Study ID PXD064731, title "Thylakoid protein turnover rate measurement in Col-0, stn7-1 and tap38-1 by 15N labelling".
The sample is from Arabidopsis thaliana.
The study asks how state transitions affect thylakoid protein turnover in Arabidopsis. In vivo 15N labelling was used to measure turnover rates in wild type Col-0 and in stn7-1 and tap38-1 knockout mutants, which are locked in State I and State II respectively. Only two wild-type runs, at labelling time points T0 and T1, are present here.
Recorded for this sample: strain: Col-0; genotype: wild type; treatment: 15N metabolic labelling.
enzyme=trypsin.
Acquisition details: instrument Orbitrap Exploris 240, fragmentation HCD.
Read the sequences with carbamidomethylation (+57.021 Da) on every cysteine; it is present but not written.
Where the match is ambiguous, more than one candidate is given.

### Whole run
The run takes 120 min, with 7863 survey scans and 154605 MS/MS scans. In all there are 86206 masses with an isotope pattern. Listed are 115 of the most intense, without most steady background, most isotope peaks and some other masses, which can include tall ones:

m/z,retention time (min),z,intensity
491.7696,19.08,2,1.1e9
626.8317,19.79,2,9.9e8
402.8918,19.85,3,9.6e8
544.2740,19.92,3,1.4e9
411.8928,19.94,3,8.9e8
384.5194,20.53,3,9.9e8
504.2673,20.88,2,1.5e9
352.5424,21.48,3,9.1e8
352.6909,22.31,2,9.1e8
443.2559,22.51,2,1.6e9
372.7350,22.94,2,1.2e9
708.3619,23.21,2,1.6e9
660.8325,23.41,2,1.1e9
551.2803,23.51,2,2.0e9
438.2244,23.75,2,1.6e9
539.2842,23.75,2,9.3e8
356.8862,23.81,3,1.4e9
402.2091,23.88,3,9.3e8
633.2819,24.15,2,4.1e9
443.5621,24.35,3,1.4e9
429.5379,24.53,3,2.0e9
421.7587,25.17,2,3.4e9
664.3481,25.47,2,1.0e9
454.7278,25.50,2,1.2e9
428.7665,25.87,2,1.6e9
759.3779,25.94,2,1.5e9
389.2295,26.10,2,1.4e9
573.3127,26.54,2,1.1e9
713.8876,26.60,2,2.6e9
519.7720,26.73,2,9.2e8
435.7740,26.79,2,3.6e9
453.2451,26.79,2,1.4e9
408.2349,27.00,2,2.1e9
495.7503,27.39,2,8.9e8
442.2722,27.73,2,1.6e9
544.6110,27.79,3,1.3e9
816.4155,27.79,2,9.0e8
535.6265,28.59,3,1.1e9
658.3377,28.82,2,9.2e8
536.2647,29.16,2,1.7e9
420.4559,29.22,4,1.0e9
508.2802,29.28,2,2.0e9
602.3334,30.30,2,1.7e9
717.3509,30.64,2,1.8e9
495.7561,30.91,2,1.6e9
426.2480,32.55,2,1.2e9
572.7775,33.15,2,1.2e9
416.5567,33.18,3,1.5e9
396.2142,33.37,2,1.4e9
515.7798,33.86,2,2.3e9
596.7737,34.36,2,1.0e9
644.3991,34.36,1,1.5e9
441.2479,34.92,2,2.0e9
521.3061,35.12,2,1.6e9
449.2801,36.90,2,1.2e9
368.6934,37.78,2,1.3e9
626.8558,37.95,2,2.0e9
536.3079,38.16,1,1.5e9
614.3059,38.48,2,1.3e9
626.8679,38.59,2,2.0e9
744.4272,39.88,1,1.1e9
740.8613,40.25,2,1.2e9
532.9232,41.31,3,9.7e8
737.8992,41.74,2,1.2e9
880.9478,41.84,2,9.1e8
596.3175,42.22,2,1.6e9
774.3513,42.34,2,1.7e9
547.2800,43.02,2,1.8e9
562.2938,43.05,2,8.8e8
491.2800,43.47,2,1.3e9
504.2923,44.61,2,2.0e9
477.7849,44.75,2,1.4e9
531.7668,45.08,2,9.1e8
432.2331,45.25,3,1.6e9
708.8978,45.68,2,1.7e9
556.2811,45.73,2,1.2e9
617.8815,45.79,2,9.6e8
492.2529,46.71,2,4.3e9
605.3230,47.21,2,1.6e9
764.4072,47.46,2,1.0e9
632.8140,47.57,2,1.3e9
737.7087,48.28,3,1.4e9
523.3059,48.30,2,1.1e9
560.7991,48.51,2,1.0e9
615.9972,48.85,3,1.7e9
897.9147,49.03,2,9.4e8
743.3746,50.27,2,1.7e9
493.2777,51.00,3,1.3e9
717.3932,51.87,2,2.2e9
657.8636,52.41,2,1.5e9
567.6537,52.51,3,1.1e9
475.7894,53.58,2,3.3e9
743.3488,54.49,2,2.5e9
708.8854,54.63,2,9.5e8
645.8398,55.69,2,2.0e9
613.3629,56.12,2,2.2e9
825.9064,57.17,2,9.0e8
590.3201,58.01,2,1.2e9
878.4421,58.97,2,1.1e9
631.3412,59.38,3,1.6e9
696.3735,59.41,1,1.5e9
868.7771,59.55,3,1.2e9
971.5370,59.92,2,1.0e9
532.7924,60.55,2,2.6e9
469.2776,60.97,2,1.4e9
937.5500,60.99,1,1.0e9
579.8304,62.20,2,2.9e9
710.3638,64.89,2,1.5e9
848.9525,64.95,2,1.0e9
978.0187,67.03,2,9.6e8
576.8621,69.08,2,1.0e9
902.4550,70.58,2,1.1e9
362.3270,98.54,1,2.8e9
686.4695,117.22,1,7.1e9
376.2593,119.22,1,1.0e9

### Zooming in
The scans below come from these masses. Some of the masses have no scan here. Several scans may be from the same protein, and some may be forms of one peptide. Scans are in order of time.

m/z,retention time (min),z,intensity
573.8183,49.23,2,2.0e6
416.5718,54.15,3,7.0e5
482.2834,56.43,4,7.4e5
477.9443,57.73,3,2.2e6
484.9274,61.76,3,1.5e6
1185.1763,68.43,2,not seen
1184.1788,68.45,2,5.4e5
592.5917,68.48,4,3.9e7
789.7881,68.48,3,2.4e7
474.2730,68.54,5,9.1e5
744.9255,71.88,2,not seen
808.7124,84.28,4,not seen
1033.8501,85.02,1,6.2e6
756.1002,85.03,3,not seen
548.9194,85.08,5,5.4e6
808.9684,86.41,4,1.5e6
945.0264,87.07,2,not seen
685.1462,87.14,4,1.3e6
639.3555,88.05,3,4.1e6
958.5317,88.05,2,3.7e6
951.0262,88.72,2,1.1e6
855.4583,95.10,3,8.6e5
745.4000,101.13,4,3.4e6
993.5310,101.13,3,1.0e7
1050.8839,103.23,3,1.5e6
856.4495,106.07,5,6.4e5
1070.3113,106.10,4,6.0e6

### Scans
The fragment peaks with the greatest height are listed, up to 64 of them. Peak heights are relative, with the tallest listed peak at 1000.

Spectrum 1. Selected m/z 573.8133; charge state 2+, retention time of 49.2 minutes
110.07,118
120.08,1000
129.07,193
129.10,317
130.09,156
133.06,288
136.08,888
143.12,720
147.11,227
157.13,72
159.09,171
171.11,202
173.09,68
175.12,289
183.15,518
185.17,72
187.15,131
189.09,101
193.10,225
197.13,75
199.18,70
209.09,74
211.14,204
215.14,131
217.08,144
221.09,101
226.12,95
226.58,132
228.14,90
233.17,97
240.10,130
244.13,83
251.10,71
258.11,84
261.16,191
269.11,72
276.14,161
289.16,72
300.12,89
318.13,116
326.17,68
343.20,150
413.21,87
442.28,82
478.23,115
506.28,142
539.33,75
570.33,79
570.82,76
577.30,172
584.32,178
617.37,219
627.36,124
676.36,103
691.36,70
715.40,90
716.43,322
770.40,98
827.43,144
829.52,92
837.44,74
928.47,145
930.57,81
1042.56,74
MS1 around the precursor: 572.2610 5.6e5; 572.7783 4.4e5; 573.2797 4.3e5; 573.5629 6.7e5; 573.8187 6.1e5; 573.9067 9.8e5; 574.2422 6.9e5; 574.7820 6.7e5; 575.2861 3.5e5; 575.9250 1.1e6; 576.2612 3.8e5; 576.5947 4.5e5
Peptide call: TTFQVVQPIN (70%)
From: Photosystem I reaction center subunit XI, chloroplastic (PSAL, Q9SUI4), if the peptide is right
Assigned peaks:
133.06  y1
343.20  y3
570.33  y5
478.23  b4
577.30  b5
676.36  b6
228.14  y2-18
326.17  y3-17
120.08  immonium F

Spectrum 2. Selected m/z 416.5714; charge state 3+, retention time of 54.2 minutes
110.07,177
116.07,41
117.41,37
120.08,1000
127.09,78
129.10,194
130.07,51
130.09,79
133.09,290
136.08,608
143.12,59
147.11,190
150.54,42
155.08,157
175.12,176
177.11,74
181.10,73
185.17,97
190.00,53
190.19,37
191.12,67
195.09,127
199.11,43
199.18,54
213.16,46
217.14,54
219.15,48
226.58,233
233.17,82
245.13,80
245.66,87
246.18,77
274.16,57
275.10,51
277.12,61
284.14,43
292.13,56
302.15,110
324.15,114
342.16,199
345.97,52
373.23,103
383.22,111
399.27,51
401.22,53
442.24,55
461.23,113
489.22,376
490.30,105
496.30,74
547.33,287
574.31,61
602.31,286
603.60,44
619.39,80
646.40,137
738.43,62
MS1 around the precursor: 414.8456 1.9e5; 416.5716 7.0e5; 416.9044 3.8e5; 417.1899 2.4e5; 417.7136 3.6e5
Peptide call: HGFFLVGPFVK (99%)
From: Photosystem I reaction center subunit XI, chloroplastic (PSAL, Q9SUI4)
Assigned peaks:
147.11  y1
246.18  y2
490.30  y4
245.66  y4^2+
547.33  y5
274.16  y5^2+
646.40  y6
195.09  b2
342.16  b3
489.22  b4
602.31  b5
129.10  y1-18
130.09  y1-17
324.15  b3-18
461.23  a4
574.31  a5
127.09  internal GP-28
155.08  internal GP
185.17  internal LV-28
213.16  internal LV
217.14  internal PF-28
245.13  internal PF
302.15  internal GPF
401.22  internal VGPF
110.07  immonium H
120.08  immonium F

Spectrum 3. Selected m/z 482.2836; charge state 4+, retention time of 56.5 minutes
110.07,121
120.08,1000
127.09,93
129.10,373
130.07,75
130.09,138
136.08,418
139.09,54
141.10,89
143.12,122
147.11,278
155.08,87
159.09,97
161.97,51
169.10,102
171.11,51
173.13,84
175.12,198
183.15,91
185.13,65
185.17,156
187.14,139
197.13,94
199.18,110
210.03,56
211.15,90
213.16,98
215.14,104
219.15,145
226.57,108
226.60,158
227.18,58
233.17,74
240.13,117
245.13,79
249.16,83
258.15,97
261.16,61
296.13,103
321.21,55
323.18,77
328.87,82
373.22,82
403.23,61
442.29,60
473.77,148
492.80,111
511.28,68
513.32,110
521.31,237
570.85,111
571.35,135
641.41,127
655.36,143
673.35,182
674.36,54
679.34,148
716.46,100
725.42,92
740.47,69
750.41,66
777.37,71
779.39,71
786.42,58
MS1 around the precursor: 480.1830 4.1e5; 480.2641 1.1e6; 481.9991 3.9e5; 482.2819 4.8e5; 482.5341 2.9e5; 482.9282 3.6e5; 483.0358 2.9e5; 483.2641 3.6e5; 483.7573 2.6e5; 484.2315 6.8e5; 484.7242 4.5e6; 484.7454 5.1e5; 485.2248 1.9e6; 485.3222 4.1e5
Peptide call: LAHGFFLVGPFVKAGPLR (99%)
From: Photosystem I reaction center subunit XI, chloroplastic (PSAL, Q9SUI4)
Assigned peaks:
175.12  y1
513.32  y5
641.41  y6
321.21  y6^2+
740.47  y7
492.80  y9^2+
328.87  y9^3+
521.31  y10^2+
570.85  y11^2+
185.13  b2
673.35  b6
786.42  b7
511.28  b10-18^2+
110.07  immonium H
120.08  immonium F
571.35  y11^2+ isotope

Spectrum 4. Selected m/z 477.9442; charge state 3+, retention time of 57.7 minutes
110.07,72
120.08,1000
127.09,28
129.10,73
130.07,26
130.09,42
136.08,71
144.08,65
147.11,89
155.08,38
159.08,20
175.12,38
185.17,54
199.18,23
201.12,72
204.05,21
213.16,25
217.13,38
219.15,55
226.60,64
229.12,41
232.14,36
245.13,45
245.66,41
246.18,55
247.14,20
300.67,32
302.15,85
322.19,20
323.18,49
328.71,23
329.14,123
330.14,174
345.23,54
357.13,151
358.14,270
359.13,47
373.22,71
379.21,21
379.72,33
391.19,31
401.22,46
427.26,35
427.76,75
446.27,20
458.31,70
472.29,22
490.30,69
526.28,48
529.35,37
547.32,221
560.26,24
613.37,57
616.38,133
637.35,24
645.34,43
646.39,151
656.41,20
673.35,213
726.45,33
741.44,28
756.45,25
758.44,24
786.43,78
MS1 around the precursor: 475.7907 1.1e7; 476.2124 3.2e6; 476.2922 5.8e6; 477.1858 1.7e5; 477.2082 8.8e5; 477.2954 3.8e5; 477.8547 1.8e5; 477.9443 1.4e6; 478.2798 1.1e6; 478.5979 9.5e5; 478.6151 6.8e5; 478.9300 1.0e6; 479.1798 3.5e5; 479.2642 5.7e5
Against scan 2, the neutral mass is about 184.12 Da heavier. The peaks in common include that scan's y1, y2, y4, y4^2+, y5 and y6. Moved by the same mass: that scan's b2 to 379.21 (b4 here), b3 to 526.28 (b5 here), b4 to 673.35 (b6 here), b5 to 786.43 (b7 here).
Peptide call: LAHGFFLVGPFVK (99%)
From: Photosystem I reaction center subunit XI, chloroplastic (PSAL, Q9SUI4)
Assigned peaks:
147.11  y1
246.18  y2
490.30  y4
245.66  y4^2+
547.32  y5
646.39  y6
322.19  b3
379.21  b4
526.28  b5
673.35  b6
786.43  b7
129.10  y1-18
130.09  y1-17
472.29  y4-18
758.44  a7
127.09  internal GP-28
155.08  internal GP
185.17  internal LV-28
213.16  internal LV
217.13  internal PF-28
219.15  internal FV-28
245.13  internal PF
247.14  internal FV
302.15  internal GPF
401.22  internal VGPF
110.07  immonium H
120.08  immonium F

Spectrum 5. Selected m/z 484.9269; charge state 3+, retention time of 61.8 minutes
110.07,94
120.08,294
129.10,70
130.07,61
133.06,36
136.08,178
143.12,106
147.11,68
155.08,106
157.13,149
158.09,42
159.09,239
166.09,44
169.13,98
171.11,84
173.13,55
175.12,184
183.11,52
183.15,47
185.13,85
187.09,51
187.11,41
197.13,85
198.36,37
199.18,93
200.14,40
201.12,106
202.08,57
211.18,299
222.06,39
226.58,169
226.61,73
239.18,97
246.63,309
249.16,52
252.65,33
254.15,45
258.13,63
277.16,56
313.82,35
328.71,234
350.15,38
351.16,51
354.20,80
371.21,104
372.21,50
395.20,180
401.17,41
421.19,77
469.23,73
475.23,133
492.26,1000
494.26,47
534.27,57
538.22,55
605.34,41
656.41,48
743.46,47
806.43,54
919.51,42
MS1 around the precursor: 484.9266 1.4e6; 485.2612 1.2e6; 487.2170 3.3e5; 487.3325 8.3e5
Peptide call: IAWYLSNLPGYR (99%)
From: Photosystem I reaction center subunit XI, chloroplastic (PSAL, Q9SUI4)
Assigned peaks:
175.12  y1
395.20  y3
492.26  y4
246.63  y4^2+
605.34  y5
806.43  y7
919.51  y8
185.13  b2
371.21  b3
534.27  b4
158.09  y1-17
475.23  y4-17
157.13  a2
155.08  internal PG
173.13  internal LS-28
183.11  internal LS-18
201.12  internal LS
202.08  internal SN
249.16  internal YL-28
258.13  internal AW
277.16  internal YL
350.15  internal WY
421.19  internal AWY
136.08  immonium Y
159.09  immonium W

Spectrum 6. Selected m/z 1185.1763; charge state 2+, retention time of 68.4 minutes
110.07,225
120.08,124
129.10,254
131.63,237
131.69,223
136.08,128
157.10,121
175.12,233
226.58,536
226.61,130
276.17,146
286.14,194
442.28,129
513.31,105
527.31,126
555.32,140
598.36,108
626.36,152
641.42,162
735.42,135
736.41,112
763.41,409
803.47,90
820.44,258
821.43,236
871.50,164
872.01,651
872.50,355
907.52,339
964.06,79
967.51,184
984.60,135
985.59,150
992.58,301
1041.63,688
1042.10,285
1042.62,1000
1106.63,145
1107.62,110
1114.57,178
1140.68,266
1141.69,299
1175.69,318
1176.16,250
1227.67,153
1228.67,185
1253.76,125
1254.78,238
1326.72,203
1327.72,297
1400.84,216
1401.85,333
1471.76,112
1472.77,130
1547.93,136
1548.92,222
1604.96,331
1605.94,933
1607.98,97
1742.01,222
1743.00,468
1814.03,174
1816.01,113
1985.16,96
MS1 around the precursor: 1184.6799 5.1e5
Peptide call: GVEVGLAHGFFLVGPFVKAGPLR selected as M+2 (99%)
From: Photosystem I reaction center subunit XI, chloroplastic (PSAL, Q9SUI4)
Assigned peaks:
175.12  y1
442.28  y4
513.31  y5
641.42  y6
984.60  y9
1041.63  y10
1140.68  y11
1253.76  y12
1400.84  y13
1547.93  y14
1604.96  y15
1742.01  y16
871.50  y16^2+
157.10  b2
286.14  b3
555.32  b6
626.36  b7
763.41  b8
820.44  b9
967.51  b10
1114.57  b11
1227.67  b12
1326.72  b13
129.10  a2
598.36  a7
735.42  a8
1175.69  prec-17^2+
110.07  immonium H
120.08  immonium F
872.01  y16^2+ isotope
985.59  y9 isotope
1141.69  y11 isotope
1228.67  b12 isotope
1254.78  y12 isotope
1327.72  b13 isotope
1401.85  y13 isotope

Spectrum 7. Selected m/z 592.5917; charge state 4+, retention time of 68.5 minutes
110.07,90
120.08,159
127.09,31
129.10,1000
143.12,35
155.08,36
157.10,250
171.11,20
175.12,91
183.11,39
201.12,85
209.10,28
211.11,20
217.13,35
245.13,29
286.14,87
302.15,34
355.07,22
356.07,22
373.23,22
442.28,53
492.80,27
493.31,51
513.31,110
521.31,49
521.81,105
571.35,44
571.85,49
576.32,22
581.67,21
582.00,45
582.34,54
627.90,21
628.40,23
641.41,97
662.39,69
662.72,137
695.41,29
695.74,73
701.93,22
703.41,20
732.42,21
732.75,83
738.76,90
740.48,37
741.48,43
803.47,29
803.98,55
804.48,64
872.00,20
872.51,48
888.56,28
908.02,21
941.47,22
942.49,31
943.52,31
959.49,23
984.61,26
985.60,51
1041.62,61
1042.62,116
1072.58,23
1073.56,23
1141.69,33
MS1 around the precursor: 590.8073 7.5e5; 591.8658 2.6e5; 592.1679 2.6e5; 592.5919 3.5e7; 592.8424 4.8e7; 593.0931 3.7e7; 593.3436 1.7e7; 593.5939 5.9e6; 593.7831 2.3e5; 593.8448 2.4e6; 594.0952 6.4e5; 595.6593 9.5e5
Relative to scan 3, the neutral mass is about 441.23 Da heavier. Recurring here: that scan's y1, y5, y6, y7, y9^2+ and y10^2+.
Peptide call: GVEVGLAHGFFLVGPFVKAGPLR (90%)
From: Photosystem I reaction center subunit XI, chloroplastic (PSAL, Q9SUI4)
Assigned peaks:
175.12  y1
442.28  y4
513.31  y5
641.41  y6
740.48  y7
984.61  y9
492.80  y9^2+
1041.62  y10
521.31  y10^2+
157.10  b2
286.14  b3
129.10  a2
127.09  internal GP-28
143.12  internal GL-28
155.08  internal GP
171.11  internal GL
209.10  internal AH
217.13  internal PF-28
245.13  internal PF
302.15  internal GPF
110.07  immonium H
120.08  immonium F

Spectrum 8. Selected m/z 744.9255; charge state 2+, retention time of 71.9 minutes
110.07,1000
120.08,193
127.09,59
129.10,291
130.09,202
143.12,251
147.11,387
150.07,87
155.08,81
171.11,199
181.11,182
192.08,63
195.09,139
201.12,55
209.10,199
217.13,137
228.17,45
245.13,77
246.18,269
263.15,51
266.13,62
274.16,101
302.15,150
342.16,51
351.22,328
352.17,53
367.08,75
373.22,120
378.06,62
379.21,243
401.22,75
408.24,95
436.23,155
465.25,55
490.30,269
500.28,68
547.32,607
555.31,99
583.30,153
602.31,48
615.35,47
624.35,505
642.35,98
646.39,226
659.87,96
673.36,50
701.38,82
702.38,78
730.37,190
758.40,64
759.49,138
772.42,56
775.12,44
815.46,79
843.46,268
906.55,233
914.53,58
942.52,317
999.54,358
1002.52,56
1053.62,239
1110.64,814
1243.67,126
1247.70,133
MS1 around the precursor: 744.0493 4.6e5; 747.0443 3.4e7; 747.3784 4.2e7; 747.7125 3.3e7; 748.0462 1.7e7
Compared with scan 4, the neutral mass is about 57.03 Da heavier. The peaks in common include that scan's y1, y2, y4, y5 and y6. Shifted by that mass: that scan's b3 to 379.21 (b4 here), b4 to 436.23 (b5 here), b5 to 583.30 (b6 here), b6 to 730.37 (b7 here), b7 to 843.46 (b8 here).
Peptide call: GLAHGFFLVGPFVK (99%)
From: Photosystem I reaction center subunit XI, chloroplastic (PSAL, Q9SUI4)
Assigned peaks:
147.11  y1
246.18  y2
490.30  y4
547.32  y5
646.39  y6
759.49  y7
906.55  y8
1053.62  y9
1110.64  y10
1247.70  y11
624.35  y11^2+
659.87  y12^2+
171.11  b2
379.21  b4
436.23  b5
583.30  b6
730.37  b7
843.46  b8
942.52  b9
999.54  b10
500.28  b10^2+
1243.67  b12
129.10  y1-18
130.09  y1-17
228.17  y2-18
143.12  a2
351.22  a4
408.24  a5
555.31  a6
702.38  a7
815.46  a8
914.53  a9
127.09  internal GP-28
155.08  internal GP
181.11  internal AH-28
195.09  internal HG
209.10  internal AH
217.13  internal PF-28
245.13  internal PF
266.13  internal AHG
302.15  internal GPF
342.16  internal HGF
352.17  internal GFF
401.22  internal VGPF
465.25  internal GFFL
110.07  immonium H
120.08  immonium F

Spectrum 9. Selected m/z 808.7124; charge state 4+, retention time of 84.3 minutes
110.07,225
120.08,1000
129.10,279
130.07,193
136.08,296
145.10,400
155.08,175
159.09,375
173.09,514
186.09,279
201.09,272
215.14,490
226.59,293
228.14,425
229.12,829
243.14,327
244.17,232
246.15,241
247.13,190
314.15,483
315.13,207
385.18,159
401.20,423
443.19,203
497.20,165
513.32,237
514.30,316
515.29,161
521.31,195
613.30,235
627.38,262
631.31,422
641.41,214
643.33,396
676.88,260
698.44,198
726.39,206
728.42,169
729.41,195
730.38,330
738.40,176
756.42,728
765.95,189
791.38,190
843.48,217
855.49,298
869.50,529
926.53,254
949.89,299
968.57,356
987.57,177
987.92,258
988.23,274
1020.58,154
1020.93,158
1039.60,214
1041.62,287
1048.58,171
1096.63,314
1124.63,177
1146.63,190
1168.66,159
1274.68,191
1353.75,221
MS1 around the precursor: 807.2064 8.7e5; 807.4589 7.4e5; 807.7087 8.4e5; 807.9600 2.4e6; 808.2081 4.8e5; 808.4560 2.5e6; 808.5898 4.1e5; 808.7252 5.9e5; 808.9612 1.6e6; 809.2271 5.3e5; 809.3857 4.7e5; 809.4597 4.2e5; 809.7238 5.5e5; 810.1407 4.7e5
Compared with scan 7, this peptide measures about 864.48 Da heavier. Recurring here: scan 7's y5, y6, y10 and y10^2+.
Peptide call: TAVNPLLRGVEVGLAHGFFLVGPFVKAGPLR (90%)
From: Photosystem I reaction center subunit XI, chloroplastic (PSAL, Q9SUI4)
Assigned peaks:
513.32  y5
641.41  y6
1041.62  y10
521.31  y10^2+
627.38  y12^2+
987.57  y28^3+
1020.58  y29^3+
173.09  b2
1124.63  b22^2+
949.89  b28^3+
765.95  y14-17^2+
155.08  b2-18
145.10  a2
244.17  a3
110.07  immonium H
120.08  immonium F

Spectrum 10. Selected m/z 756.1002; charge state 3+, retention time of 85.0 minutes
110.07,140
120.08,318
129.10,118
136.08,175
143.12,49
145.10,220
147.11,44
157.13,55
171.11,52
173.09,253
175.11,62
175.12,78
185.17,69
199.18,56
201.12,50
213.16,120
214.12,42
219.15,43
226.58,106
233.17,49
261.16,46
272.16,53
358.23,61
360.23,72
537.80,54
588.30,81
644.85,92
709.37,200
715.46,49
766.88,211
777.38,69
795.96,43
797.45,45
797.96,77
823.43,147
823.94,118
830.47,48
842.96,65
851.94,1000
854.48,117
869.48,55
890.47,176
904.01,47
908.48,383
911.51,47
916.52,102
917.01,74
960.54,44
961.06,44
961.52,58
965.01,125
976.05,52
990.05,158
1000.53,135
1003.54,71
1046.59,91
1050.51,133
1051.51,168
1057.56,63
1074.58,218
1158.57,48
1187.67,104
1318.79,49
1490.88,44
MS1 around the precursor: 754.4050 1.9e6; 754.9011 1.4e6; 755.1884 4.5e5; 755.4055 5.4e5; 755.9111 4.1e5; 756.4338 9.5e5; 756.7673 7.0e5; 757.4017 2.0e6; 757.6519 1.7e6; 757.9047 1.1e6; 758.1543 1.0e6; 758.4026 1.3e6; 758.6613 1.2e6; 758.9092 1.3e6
Peptide call: TAVNPLLRGVEVGLAHGFFLVG (85%)
From: Photosystem I reaction center subunit XI, chloroplastic (PSAL, Q9SUI4)
Assigned peaks:
175.11  y2
960.54  y9
173.09  b2
272.16  b3
1490.88  b15
916.52  b18^2+
990.05  b19^2+
1046.59  b20^2+
145.10  a2
360.23  internal FLV
110.07  immonium H
120.08  immonium F

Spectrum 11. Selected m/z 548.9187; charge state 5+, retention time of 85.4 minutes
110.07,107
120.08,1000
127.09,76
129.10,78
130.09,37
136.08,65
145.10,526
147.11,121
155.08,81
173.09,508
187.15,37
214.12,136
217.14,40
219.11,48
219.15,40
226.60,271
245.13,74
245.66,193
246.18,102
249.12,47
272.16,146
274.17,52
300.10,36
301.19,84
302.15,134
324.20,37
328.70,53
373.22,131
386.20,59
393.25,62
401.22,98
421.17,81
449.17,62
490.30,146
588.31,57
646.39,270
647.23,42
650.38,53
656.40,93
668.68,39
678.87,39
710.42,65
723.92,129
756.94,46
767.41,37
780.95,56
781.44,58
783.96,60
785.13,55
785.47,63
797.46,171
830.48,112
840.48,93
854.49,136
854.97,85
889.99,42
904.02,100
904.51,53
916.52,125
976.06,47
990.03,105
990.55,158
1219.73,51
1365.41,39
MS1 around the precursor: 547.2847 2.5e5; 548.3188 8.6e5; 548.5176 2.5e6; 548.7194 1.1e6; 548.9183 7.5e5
Peptide call: TAVNPLLRGVEVGLAHGFFLVGPFVK selected as M+3 (90%)
From: Photosystem I reaction center subunit XI, chloroplastic (PSAL, Q9SUI4)
Assigned peaks:
147.11  y1
246.18  y2
393.25  y3
490.30  y4
245.66  y4^2+
274.17  y5^2+
646.39  y6
173.09  b2
272.16  b3
386.20  b4
710.42  b14^2+
916.52  b18^2+
990.03  b19^2+
129.10  y1-18
130.09  y1-17
155.08  b2-18
145.10  a2
214.12  internal VN
217.14  internal PF-28
245.13  internal PF
302.15  internal GPF
401.22  internal VGPF
110.07  immonium H
120.08  immonium F

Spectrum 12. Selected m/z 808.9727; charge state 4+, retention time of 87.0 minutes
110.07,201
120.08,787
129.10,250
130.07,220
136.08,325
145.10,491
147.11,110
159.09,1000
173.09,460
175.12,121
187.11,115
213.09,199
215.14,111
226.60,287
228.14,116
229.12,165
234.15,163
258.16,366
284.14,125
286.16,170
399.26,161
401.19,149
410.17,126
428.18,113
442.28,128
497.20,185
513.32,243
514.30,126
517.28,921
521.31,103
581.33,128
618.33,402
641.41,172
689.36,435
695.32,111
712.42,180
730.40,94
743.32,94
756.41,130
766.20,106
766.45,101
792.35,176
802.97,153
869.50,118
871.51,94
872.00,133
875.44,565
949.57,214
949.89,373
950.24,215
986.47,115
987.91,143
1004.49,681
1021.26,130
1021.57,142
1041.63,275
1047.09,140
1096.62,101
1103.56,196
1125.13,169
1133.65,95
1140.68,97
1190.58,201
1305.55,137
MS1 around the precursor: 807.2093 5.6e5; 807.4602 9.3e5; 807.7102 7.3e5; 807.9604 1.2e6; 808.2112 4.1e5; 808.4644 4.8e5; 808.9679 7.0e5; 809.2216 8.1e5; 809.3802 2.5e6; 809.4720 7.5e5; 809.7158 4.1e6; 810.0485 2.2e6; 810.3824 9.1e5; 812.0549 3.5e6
Relative to scan 9, this peptide measures about 1.04 Da heavier. The peaks in common include scan 9's b2, y5, y6, y10 and y10^2+. Moved by the same mass, divided by the ion's charge: scan 9's b22^2+ to 1125.13, y28^3+ to 987.91.
Peptide call: TAVN(deam)PLLRGVEVGLAHGFFLVGPFVKAGPLR (70%)
From: Photosystem I reaction center subunit XI, chloroplastic (PSAL, Q9SUI4), if the peptide is right
Assigned peaks:
175.12  y1
442.28  y4
513.32  y5
641.41  y6
1041.63  y10
521.31  y10^2+
1140.68  y11
802.97  y15^2+
871.51  y16^2+
581.33  y16^3+
949.57  y27^3+
987.91  y28^3+
173.09  b2
1047.09  b20^2+
1096.62  b21^2+
1125.13  b22^2+
1133.65  b11-18
145.10  a2
110.07  immonium H
120.08  immonium F

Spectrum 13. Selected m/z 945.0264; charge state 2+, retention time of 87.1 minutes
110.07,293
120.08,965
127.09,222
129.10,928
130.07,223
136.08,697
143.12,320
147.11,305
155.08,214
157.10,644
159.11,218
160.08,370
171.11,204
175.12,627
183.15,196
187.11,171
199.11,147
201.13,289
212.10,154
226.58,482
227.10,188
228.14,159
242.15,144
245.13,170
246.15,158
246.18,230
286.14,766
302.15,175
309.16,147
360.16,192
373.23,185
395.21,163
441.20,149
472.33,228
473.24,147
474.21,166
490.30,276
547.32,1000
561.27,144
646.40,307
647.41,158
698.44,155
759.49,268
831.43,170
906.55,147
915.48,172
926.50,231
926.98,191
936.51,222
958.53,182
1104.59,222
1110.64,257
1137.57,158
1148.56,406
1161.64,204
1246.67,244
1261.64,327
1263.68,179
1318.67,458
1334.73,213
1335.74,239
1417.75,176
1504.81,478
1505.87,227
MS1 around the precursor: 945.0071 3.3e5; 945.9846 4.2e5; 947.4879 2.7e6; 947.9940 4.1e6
Relative to scan 8, the neutral mass is about 400.20 Da heavier. Recurring here: that scan's y1, y2, y4, y5, y6, y7, y8 and y10.
Peptide call: GVEVGLAH(ox)GFFLVGPFVK (90%)
From: Photosystem I reaction center subunit XI, chloroplastic (PSAL, Q9SUI4)
Assigned peaks:
147.11  y1
246.18  y2
490.30  y4
547.32  y5
646.40  y6
759.49  y7
906.55  y8
1110.64  y10
1263.68  y11
1334.73  y12
1504.81  y14
157.10  b2
286.14  b3
1246.67  y11-17
129.10  a2
936.51  prec-17^2+
127.09  internal GP-28
143.12  internal GL-28
155.08  internal GP
171.11  internal GL
242.15  internal GLA
245.13  internal PF
302.15  internal GPF
395.21  internal GLAH(ox)
110.07  immonium H
120.08  immonium F

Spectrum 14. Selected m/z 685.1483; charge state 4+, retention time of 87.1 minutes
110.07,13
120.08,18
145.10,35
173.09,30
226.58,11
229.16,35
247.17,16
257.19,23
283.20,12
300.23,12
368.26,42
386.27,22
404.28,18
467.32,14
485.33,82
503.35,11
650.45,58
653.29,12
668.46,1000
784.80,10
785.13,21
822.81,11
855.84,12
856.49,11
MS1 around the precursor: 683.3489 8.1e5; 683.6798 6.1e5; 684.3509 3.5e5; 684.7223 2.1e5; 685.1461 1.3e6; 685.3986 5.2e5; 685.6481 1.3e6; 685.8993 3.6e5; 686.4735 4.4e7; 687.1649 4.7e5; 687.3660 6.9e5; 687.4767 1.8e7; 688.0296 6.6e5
Relative to scan 9, the neutral mass is about 494.26 Da lighter. The peaks in common include scan 9's b2. Moved by the same mass, divided by the ion's charge: that scan's y28^3+ to 822.81 (y23^3+ here), y29^3+ to 855.84 (y24^3+ here).
Peptide call: TAVNPLLRGVEVGLAHGFFLVGPFVK (60%)
From: Photosystem I reaction center subunit XI, chloroplastic (PSAL, Q9SUI4), if the peptide is right
Assigned peaks:
784.80  y22^3+
822.81  y23^3+
855.84  y24^3+
173.09  b2
229.16  y2-17
145.10  a2
110.07  immonium H
120.08  immonium F
785.13  y22^3+ isotope

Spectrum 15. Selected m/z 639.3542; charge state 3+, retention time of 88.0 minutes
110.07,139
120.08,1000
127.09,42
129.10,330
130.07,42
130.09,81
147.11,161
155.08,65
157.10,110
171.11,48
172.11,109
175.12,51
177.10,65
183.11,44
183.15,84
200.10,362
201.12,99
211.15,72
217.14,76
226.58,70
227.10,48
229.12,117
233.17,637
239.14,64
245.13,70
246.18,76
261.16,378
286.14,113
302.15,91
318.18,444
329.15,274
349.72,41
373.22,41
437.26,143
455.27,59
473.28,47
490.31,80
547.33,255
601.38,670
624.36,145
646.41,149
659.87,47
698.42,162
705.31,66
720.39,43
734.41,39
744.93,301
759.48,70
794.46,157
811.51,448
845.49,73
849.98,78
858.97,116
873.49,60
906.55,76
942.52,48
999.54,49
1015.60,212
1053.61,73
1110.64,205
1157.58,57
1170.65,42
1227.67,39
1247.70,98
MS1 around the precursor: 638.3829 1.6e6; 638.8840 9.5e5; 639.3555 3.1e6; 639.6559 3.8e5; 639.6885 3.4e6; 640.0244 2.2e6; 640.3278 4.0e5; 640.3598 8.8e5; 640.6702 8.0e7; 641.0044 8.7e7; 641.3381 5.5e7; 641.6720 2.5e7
Compared with scan 13, the neutral mass is about 27.00 Da heavier. Recurring here: that scan's y1, y2, y4, y5, y7, y8 and y10.
Peptide call: (carb)-GVEVGLAHGFFLVGPFVK (85%)
From: Photosystem I reaction center subunit XI, chloroplastic (PSAL, Q9SUI4)
Assigned peaks:
147.11  y1
246.18  y2
490.31  y4
547.33  y5
759.48  y7
906.55  y8
1053.61  y9
1110.64  y10
1247.70  y11
624.36  y11^2+
659.87  y12^2+
744.93  y14^2+
794.46  y15^2+
858.97  y16^2+
200.10  b2
329.15  b3
1157.58  b11
129.10  y1-18
130.09  y1-17
473.28  y4-17
849.98  y16-18^2+
172.11  a2
127.09  internal GP-28
155.08  internal GP
157.10  internal VG
171.11  internal GL
201.12  internal VE-28
217.14  internal PF-28
229.12  internal VE
233.17  internal FL-28
245.13  internal PF
261.16  internal FL
286.14  internal EVG
302.15  internal GPF
110.07  immonium H
120.08  immonium F

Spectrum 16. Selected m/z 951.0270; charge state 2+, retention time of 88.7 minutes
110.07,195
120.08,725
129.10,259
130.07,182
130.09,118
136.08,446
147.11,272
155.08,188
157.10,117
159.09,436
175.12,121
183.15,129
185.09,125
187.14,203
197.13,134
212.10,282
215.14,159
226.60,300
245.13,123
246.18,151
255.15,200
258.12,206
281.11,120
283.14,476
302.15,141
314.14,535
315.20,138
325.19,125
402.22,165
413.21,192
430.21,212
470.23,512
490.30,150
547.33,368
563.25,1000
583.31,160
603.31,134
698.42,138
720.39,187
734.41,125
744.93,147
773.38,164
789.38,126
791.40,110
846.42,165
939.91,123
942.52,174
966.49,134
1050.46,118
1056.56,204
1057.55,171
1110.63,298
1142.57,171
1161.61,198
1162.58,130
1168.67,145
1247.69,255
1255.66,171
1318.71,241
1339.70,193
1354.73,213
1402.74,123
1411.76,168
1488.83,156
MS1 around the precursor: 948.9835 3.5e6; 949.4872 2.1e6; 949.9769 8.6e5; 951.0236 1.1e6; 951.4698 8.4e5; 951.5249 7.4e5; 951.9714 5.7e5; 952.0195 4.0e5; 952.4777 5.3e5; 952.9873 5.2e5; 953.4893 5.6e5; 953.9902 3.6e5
Relative to scan 13, this peptide measures about 12.00 Da heavier. Recurring here: that scan's y1, y2, y4, y5 and y10.
Peptide call: (fo)-GVEVGLAHGFFLVGPFVK (85%)
From: Photosystem I reaction center subunit XI, chloroplastic (PSAL, Q9SUI4)
Assigned peaks:
147.11  y1
246.18  y2
490.30  y4
547.33  y5
1110.63  y10
1247.69  y11
1488.83  y14
744.93  y14^2+
185.09  b2
314.14  b3
413.21  b4
470.23  b5
583.31  b6
791.40  b8
1142.57  b11
1255.66  b12
1354.73  b13
1411.76  b14
129.10  y1-18
130.09  y1-17
157.10  a2
942.52  prec-17^2+
155.08  internal GP
245.13  internal PF
302.15  internal GPF
110.07  immonium H
120.08  immonium F

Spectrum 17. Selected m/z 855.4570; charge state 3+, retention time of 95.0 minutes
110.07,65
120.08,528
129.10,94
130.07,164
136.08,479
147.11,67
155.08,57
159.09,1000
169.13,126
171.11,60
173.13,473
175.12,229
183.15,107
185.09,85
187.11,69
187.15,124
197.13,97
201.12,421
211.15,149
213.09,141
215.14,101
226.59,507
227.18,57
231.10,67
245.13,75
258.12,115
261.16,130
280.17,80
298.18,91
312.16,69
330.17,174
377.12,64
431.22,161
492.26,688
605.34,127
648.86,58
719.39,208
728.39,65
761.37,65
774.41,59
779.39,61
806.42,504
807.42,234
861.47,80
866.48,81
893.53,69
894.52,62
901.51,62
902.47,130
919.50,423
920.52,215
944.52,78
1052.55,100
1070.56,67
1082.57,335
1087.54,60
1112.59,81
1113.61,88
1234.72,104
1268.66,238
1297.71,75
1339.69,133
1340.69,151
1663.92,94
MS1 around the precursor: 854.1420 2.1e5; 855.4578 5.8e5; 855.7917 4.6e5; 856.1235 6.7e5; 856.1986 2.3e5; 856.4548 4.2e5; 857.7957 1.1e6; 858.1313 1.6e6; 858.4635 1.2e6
Against scan 5, this peptide measures about 1111.59 Da heavier. Recurring here: that scan's y1, y4, y5, y7 and y8.
Peptide call: SLETPVTSSPLIAWYLSNLPGYR (99%)
From: Photosystem I reaction center subunit XI, chloroplastic (PSAL, Q9SUI4)
Assigned peaks:
175.12  y1
492.26  y4
605.34  y5
719.39  y6
806.42  y7
919.50  y8
1082.57  y9
1339.69  y11
201.12  b2
330.17  b3
431.22  b4
728.39  b7
1112.59  b11
902.47  y8-17
312.16  b3-18
173.13  a2
155.08  internal PG
169.13  internal PV-28
183.15  internal PL-28
185.09  internal SP
197.13  internal PV
211.15  internal PL
213.09  internal ET-18
227.18  internal LI
231.10  internal ET
258.12  internal AW
280.17  internal TPV-18
298.18  internal TPV
136.08  immonium Y
159.09  immonium W
1340.69  y11 isotope

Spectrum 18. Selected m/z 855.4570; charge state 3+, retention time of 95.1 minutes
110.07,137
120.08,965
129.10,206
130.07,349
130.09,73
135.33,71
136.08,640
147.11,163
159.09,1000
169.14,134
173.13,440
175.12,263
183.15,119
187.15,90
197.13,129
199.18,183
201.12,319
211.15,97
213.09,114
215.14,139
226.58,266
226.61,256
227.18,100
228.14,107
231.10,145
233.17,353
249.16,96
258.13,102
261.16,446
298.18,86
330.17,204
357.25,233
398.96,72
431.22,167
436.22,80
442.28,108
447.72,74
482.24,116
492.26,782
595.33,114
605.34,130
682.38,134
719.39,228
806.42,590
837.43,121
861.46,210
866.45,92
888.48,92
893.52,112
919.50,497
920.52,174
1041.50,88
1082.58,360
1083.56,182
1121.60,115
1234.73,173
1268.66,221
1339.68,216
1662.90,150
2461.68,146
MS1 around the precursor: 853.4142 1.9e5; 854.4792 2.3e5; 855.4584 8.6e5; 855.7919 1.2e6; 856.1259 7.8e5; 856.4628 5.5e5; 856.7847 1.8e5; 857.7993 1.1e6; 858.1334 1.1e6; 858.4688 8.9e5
Same precursor as scan 17 and at about the same time. Recurring here: scan 17's y1, y4, y5, y6, y7, y8, y9 and y11.
Peptide call: SLETPVTSSPLIAWYLSNLPGYR (99%)
From: Photosystem I reaction center subunit XI, chloroplastic (PSAL, Q9SUI4)
Assigned peaks:
175.12  y1
492.26  y4
605.34  y5
719.39  y6
806.42  y7
919.50  y8
1082.58  y9
1268.66  y10
1339.68  y11
1662.90  y14
201.12  b2
330.17  b3
431.22  b4
173.13  a2
169.14  internal PV-28
183.15  internal PL-28
197.13  internal PV
199.18  internal LI-28
211.15  internal PL
213.09  internal ET-18
227.18  internal LI
228.14  internal NL
231.10  internal ET
258.13  internal AW
298.18  internal TPV
136.08  immonium Y
159.09  immonium W

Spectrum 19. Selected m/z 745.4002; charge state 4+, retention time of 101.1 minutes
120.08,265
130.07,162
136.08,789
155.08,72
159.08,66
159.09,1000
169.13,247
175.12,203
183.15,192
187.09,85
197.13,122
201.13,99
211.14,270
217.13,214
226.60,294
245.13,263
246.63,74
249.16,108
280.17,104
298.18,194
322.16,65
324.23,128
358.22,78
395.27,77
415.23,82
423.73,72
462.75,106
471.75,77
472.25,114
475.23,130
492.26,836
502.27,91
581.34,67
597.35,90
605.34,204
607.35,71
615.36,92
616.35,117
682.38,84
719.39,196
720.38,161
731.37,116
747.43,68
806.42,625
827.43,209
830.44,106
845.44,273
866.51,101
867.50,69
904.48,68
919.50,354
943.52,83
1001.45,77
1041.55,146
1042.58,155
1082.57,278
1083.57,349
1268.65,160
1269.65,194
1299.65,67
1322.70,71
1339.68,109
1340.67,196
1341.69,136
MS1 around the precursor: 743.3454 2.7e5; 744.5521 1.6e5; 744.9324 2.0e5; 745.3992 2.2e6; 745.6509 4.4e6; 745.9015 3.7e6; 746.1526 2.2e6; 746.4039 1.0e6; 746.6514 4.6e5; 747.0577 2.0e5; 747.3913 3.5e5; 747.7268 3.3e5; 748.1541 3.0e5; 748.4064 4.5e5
Relative to scan 17, the neutral mass is about 414.22 Da heavier. Shared peaks include scan 17's y1, y4, y5, y6, y7, y8, y9 and y11. Moved by the same mass: that scan's b2 to 615.36 (b6 here), b4 to 845.44 (b8 here).
Peptide call: PFIGSLETPVTSSPLIAWYLSNLPGYR (99%)
From: Photosystem I reaction center subunit XI, chloroplastic (PSAL, Q9SUI4)
Assigned peaks:
175.12  y1
492.26  y4
246.63  y4^2+
605.34  y5
719.39  y6
806.42  y7
919.50  y8
1082.57  y9
1268.65  y10
1339.68  y11
245.13  b2
358.22  b3
415.23  b4
502.27  b5
615.36  b6
845.44  b8
1041.55  b10
475.23  y4-17
597.35  b6-18
827.43  b8-18
217.13  a2
155.08  internal PG
169.13  internal PV-28
183.15  internal PL-28
197.13  internal PV
201.13  internal SL
211.14  internal PL
280.17  internal TPV-18
298.18  internal TPV
324.23  internal PLI
395.27  internal PLIA
472.25  internal PVTSS
581.34  internal PLIAW
120.08  immonium F
136.08  immonium Y
159.09  immonium W
1083.57  y9 isotope
1269.65  y10 isotope

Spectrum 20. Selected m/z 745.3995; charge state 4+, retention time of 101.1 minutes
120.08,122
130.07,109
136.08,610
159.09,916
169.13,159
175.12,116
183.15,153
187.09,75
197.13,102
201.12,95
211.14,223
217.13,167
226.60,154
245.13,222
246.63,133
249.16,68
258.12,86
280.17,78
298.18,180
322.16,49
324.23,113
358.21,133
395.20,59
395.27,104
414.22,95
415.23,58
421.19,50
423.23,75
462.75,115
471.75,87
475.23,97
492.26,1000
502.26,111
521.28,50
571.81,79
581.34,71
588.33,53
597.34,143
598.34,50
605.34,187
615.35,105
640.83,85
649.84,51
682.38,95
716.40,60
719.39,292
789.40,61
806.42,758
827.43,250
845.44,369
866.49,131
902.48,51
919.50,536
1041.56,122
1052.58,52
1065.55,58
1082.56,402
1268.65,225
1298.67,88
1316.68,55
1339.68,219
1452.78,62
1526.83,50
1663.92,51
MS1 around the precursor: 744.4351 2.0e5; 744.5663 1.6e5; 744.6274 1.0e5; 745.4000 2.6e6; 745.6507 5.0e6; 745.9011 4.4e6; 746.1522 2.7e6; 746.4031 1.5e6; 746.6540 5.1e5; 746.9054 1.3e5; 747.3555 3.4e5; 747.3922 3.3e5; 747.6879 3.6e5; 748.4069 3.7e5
Same precursor as scan 19 and at about the same time. Recurring here: scan 19's y4^2+, y5, y6, y7, y8, y9, y10 and y11.
Peptide call: PFIGSLETPVTSSPLIAWYLSNLPGYR (98%)
From: Photosystem I reaction center subunit XI, chloroplastic (PSAL, Q9SUI4)
Assigned peaks:
175.12  y1
395.20  y3
492.26  y4
246.63  y4^2+
605.34  y5
719.39  y6
806.42  y7
919.50  y8
1082.56  y9
1268.65  y10
1339.68  y11
1452.78  y12
245.13  b2
358.21  b3
415.23  b4
502.26  b5
615.35  b6
845.44  b8
1041.56  b10
1316.68  b13
1526.83  b15
475.23  y4-17
789.40  y7-17
902.48  y8-17
1065.55  y9-17
597.34  b6-18
827.43  b8-18
1298.67  b13-18
217.13  a2
169.13  internal PV-28
183.15  internal PL-28
197.13  internal PV
201.12  internal SL
211.14  internal PL
258.12  internal AW
280.17  internal TPV-18
298.18  internal TPV
324.23  internal PLI
395.27  internal PLIA
421.19  internal AWY
120.08  immonium F
136.08  immonium Y
159.09  immonium W

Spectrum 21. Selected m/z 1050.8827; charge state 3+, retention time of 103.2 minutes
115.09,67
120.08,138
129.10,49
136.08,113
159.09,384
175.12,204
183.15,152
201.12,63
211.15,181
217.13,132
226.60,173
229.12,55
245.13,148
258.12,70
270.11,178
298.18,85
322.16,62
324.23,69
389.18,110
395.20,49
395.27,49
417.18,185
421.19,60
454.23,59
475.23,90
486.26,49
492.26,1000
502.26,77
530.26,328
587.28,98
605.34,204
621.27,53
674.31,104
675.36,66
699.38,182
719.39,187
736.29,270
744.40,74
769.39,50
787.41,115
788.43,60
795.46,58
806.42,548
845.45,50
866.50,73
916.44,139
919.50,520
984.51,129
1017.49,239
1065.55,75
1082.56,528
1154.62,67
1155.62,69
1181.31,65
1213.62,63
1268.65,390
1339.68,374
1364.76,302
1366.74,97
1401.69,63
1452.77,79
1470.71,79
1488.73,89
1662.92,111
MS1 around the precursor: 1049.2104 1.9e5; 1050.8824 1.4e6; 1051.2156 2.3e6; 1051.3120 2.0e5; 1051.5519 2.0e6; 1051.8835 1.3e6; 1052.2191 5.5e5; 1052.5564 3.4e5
Relative to scan 19, the neutral mass is about 172.05 Da heavier. Shared peaks include scan 19's y4, y5, y6, y7, y8, y9, y10 and y11. Shifted by that mass: that scan's b2 to 417.18 (b4 here), b3 to 530.26 (b5 here), b4 to 587.28 (b6 here), b5 to 674.31 (b7 here), b6 to 787.41 (b8 here).
Peptide call: GDPFIGSLETPVTSSPLIAWYLSNLPGYR (99%)
From: Photosystem I reaction center subunit XI, chloroplastic (PSAL, Q9SUI4)
Assigned peaks:
175.12  y1
395.20  y3
492.26  y4
605.34  y5
719.39  y6
806.42  y7
919.50  y8
1082.56  y9
1268.65  y10
1339.68  y11
1452.77  y12
1662.92  y14
270.11  b3
417.18  b4
530.26  b5
587.28  b6
674.31  b7
787.41  b8
916.44  b9
1017.49  b10
1213.62  b12
1401.69  b14
1488.73  b15
475.23  y4-17
1065.55  y9-17
769.39  b8-18
1470.71  b15-18
389.18  a4
502.26  a5
183.15  internal PL-28
201.12  internal SL
211.15  internal PL
217.13  internal PF-28
245.13  internal PF
258.12  internal AW
298.18  internal TPV
324.23  internal PLI
395.27  internal PLIA
421.19  internal AWY
120.08  immonium F
136.08  immonium Y
159.09  immonium W

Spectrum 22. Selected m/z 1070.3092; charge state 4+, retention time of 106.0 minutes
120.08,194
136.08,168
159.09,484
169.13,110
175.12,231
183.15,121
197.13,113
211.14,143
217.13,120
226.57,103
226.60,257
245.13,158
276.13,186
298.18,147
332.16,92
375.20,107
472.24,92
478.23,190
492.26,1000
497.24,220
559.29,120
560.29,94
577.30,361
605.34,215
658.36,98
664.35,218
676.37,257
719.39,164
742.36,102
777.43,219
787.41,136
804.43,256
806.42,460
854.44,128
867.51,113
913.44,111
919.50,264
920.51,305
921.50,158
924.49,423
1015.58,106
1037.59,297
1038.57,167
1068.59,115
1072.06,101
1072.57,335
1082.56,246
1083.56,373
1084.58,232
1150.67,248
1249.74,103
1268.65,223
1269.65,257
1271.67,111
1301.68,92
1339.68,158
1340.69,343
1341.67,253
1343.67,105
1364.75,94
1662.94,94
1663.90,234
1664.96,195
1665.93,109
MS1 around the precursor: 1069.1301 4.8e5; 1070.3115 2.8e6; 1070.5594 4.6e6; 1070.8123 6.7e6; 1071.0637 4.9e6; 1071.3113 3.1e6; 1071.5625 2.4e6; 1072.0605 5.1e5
Compared with scan 21, this peptide measures about 1127.58 Da heavier. Shared peaks include that scan's y4, y5, y6, y7, y8, y9, y10 and y11.
Peptide call: TTFQVVQPINGDPFIGSLETPVTSSPLIAWYLSNLPGYR (90%)
From: Photosystem I reaction center subunit XI, chloroplastic (PSAL, Q9SUI4)
Assigned peaks:
175.12  y1
492.26  y4
605.34  y5
719.39  y6
806.42  y7
919.50  y8
1082.56  y9
1268.65  y10
1339.68  y11
478.23  b4
577.30  b5
676.37  b6
804.43  b7
332.16  b3-18
559.29  b5-18
658.36  b6-18
787.41  b7-17
169.13  internal PV-28
183.15  internal PI-28
197.13  internal PV
211.14  internal PI
217.13  internal PF-28
245.13  internal PF
276.13  internal FQ
298.18  internal TPV
375.20  internal FQV
472.24  internal PVTSS
497.24  internal PINGD
120.08  immonium F
136.08  immonium Y
159.09  immonium W
920.51  y8 isotope
1269.65  y10 isotope

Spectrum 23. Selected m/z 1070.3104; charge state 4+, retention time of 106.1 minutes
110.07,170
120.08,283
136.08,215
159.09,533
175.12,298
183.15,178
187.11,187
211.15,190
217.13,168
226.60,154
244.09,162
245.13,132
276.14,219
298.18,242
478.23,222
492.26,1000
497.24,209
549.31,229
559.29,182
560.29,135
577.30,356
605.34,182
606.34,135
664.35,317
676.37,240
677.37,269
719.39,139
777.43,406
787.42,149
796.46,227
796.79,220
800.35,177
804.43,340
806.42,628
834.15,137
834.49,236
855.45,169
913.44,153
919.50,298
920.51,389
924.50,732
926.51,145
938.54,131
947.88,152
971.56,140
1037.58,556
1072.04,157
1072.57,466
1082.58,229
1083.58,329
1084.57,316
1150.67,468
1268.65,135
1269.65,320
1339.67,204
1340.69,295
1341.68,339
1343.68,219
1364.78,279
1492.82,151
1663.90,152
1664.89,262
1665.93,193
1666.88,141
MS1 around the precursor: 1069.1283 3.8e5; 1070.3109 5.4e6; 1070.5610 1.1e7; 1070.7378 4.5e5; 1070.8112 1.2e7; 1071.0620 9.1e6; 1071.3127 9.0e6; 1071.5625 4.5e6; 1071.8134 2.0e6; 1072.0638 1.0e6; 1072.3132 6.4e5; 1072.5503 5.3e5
Same precursor as scan 22 and at about the same time. The peaks in common include that scan's y4, y5, y6, y7, y8, y9, y10 and y11.
Peptide call: TTFQVVQPINGDPFIGSLETPVTSSPLIAWYLSNLPGYR (90%)
From: Photosystem I reaction center subunit XI, chloroplastic (PSAL, Q9SUI4)
Assigned peaks:
175.12  y1
492.26  y4
605.34  y5
719.39  y6
806.42  y7
919.50  y8
1082.58  y9
1268.65  y10
1339.67  y11
478.23  b4
577.30  b5
676.37  b6
804.43  b7
559.29  b5-18
298.18  internal TPV
497.24  internal PINGD
120.08  immonium F
136.08  immonium Y
159.09  immonium W
1340.69  y11 isotope

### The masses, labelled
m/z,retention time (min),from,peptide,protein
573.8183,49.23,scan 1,TTFQVVQPIN (uncertain),"PSAL, if the peptide is right"
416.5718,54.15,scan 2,HGFFLVGPFVK,PSAL
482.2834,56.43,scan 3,LAHGFFLVGPFVKAGPLR,PSAL
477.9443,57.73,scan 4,LAHGFFLVGPFVK,PSAL
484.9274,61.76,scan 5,IAWYLSNLPGYR,PSAL
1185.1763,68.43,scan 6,GVEVGLAHGFFLVGPFVKAGPLR selected as M+2,PSAL
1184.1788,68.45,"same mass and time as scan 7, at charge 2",GVEVGLAHGFFLVGPFVKAGPLR,PSAL
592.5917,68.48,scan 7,GVEVGLAHGFFLVGPFVKAGPLR,PSAL
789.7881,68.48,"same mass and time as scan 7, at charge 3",GVEVGLAHGFFLVGPFVKAGPLR,PSAL
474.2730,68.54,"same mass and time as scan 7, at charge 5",GVEVGLAHGFFLVGPFVKAGPLR,PSAL
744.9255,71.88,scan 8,GLAHGFFLVGPFVK,PSAL
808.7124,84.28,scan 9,TAVNPLLRGVEVGLAHGFFLVGPFVKAGPLR,PSAL
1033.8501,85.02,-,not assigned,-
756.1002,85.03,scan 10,TAVNPLLRGVEVGLAHGFFLVG,PSAL
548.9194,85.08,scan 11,TAVNPLLRGVEVGLAHGFFLVGPFVK selected as M+3,PSAL
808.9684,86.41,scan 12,TAVN(deam)PLLRGVEVGLAHGFFLVGPFVKAGPLR (uncertain),"PSAL, if the peptide is right"
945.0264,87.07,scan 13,GVEVGLAH(ox)GFFLVGPFVK,PSAL
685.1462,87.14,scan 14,TAVNPLLRGVEVGLAHGFFLVGPFVK (uncertain),"PSAL, if the peptide is right"
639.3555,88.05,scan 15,(carb)-GVEVGLAHGFFLVGPFVK,PSAL
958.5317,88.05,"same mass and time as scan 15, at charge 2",(carb)-GVEVGLAHGFFLVGPFVK,PSAL
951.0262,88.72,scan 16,(fo)-GVEVGLAHGFFLVGPFVK,PSAL
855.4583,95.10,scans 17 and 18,SLETPVTSSPLIAWYLSNLPGYR,PSAL
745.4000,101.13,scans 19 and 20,PFIGSLETPVTSSPLIAWYLSNLPGYR,PSAL
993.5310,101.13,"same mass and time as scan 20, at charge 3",PFIGSLETPVTSSPLIAWYLSNLPGYR,PSAL
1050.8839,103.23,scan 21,GDPFIGSLETPVTSSPLIAWYLSNLPGYR,PSAL
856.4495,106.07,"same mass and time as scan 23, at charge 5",TTFQVVQPINGDPFIGSLETPVTSSPLIAWYLSNLPGYR,PSAL
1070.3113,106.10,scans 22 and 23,TTFQVVQPINGDPFIGSLETPVTSSPLIAWYLSNLPGYR,PSAL

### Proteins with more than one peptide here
- Scans 2, 3, 4, 5, 6, 7, 8, 9, 10, 11, 13, 15, 16, 17, 18, 19, 20, 21, 22 and 23: 14 peptides of Photosystem I reaction center subunit XI, chloroplastic (PSAL, Q9SUI4). These scans cover residues 57-126 of its 219 residues. Scans 1, 12 and 14 may belong here too.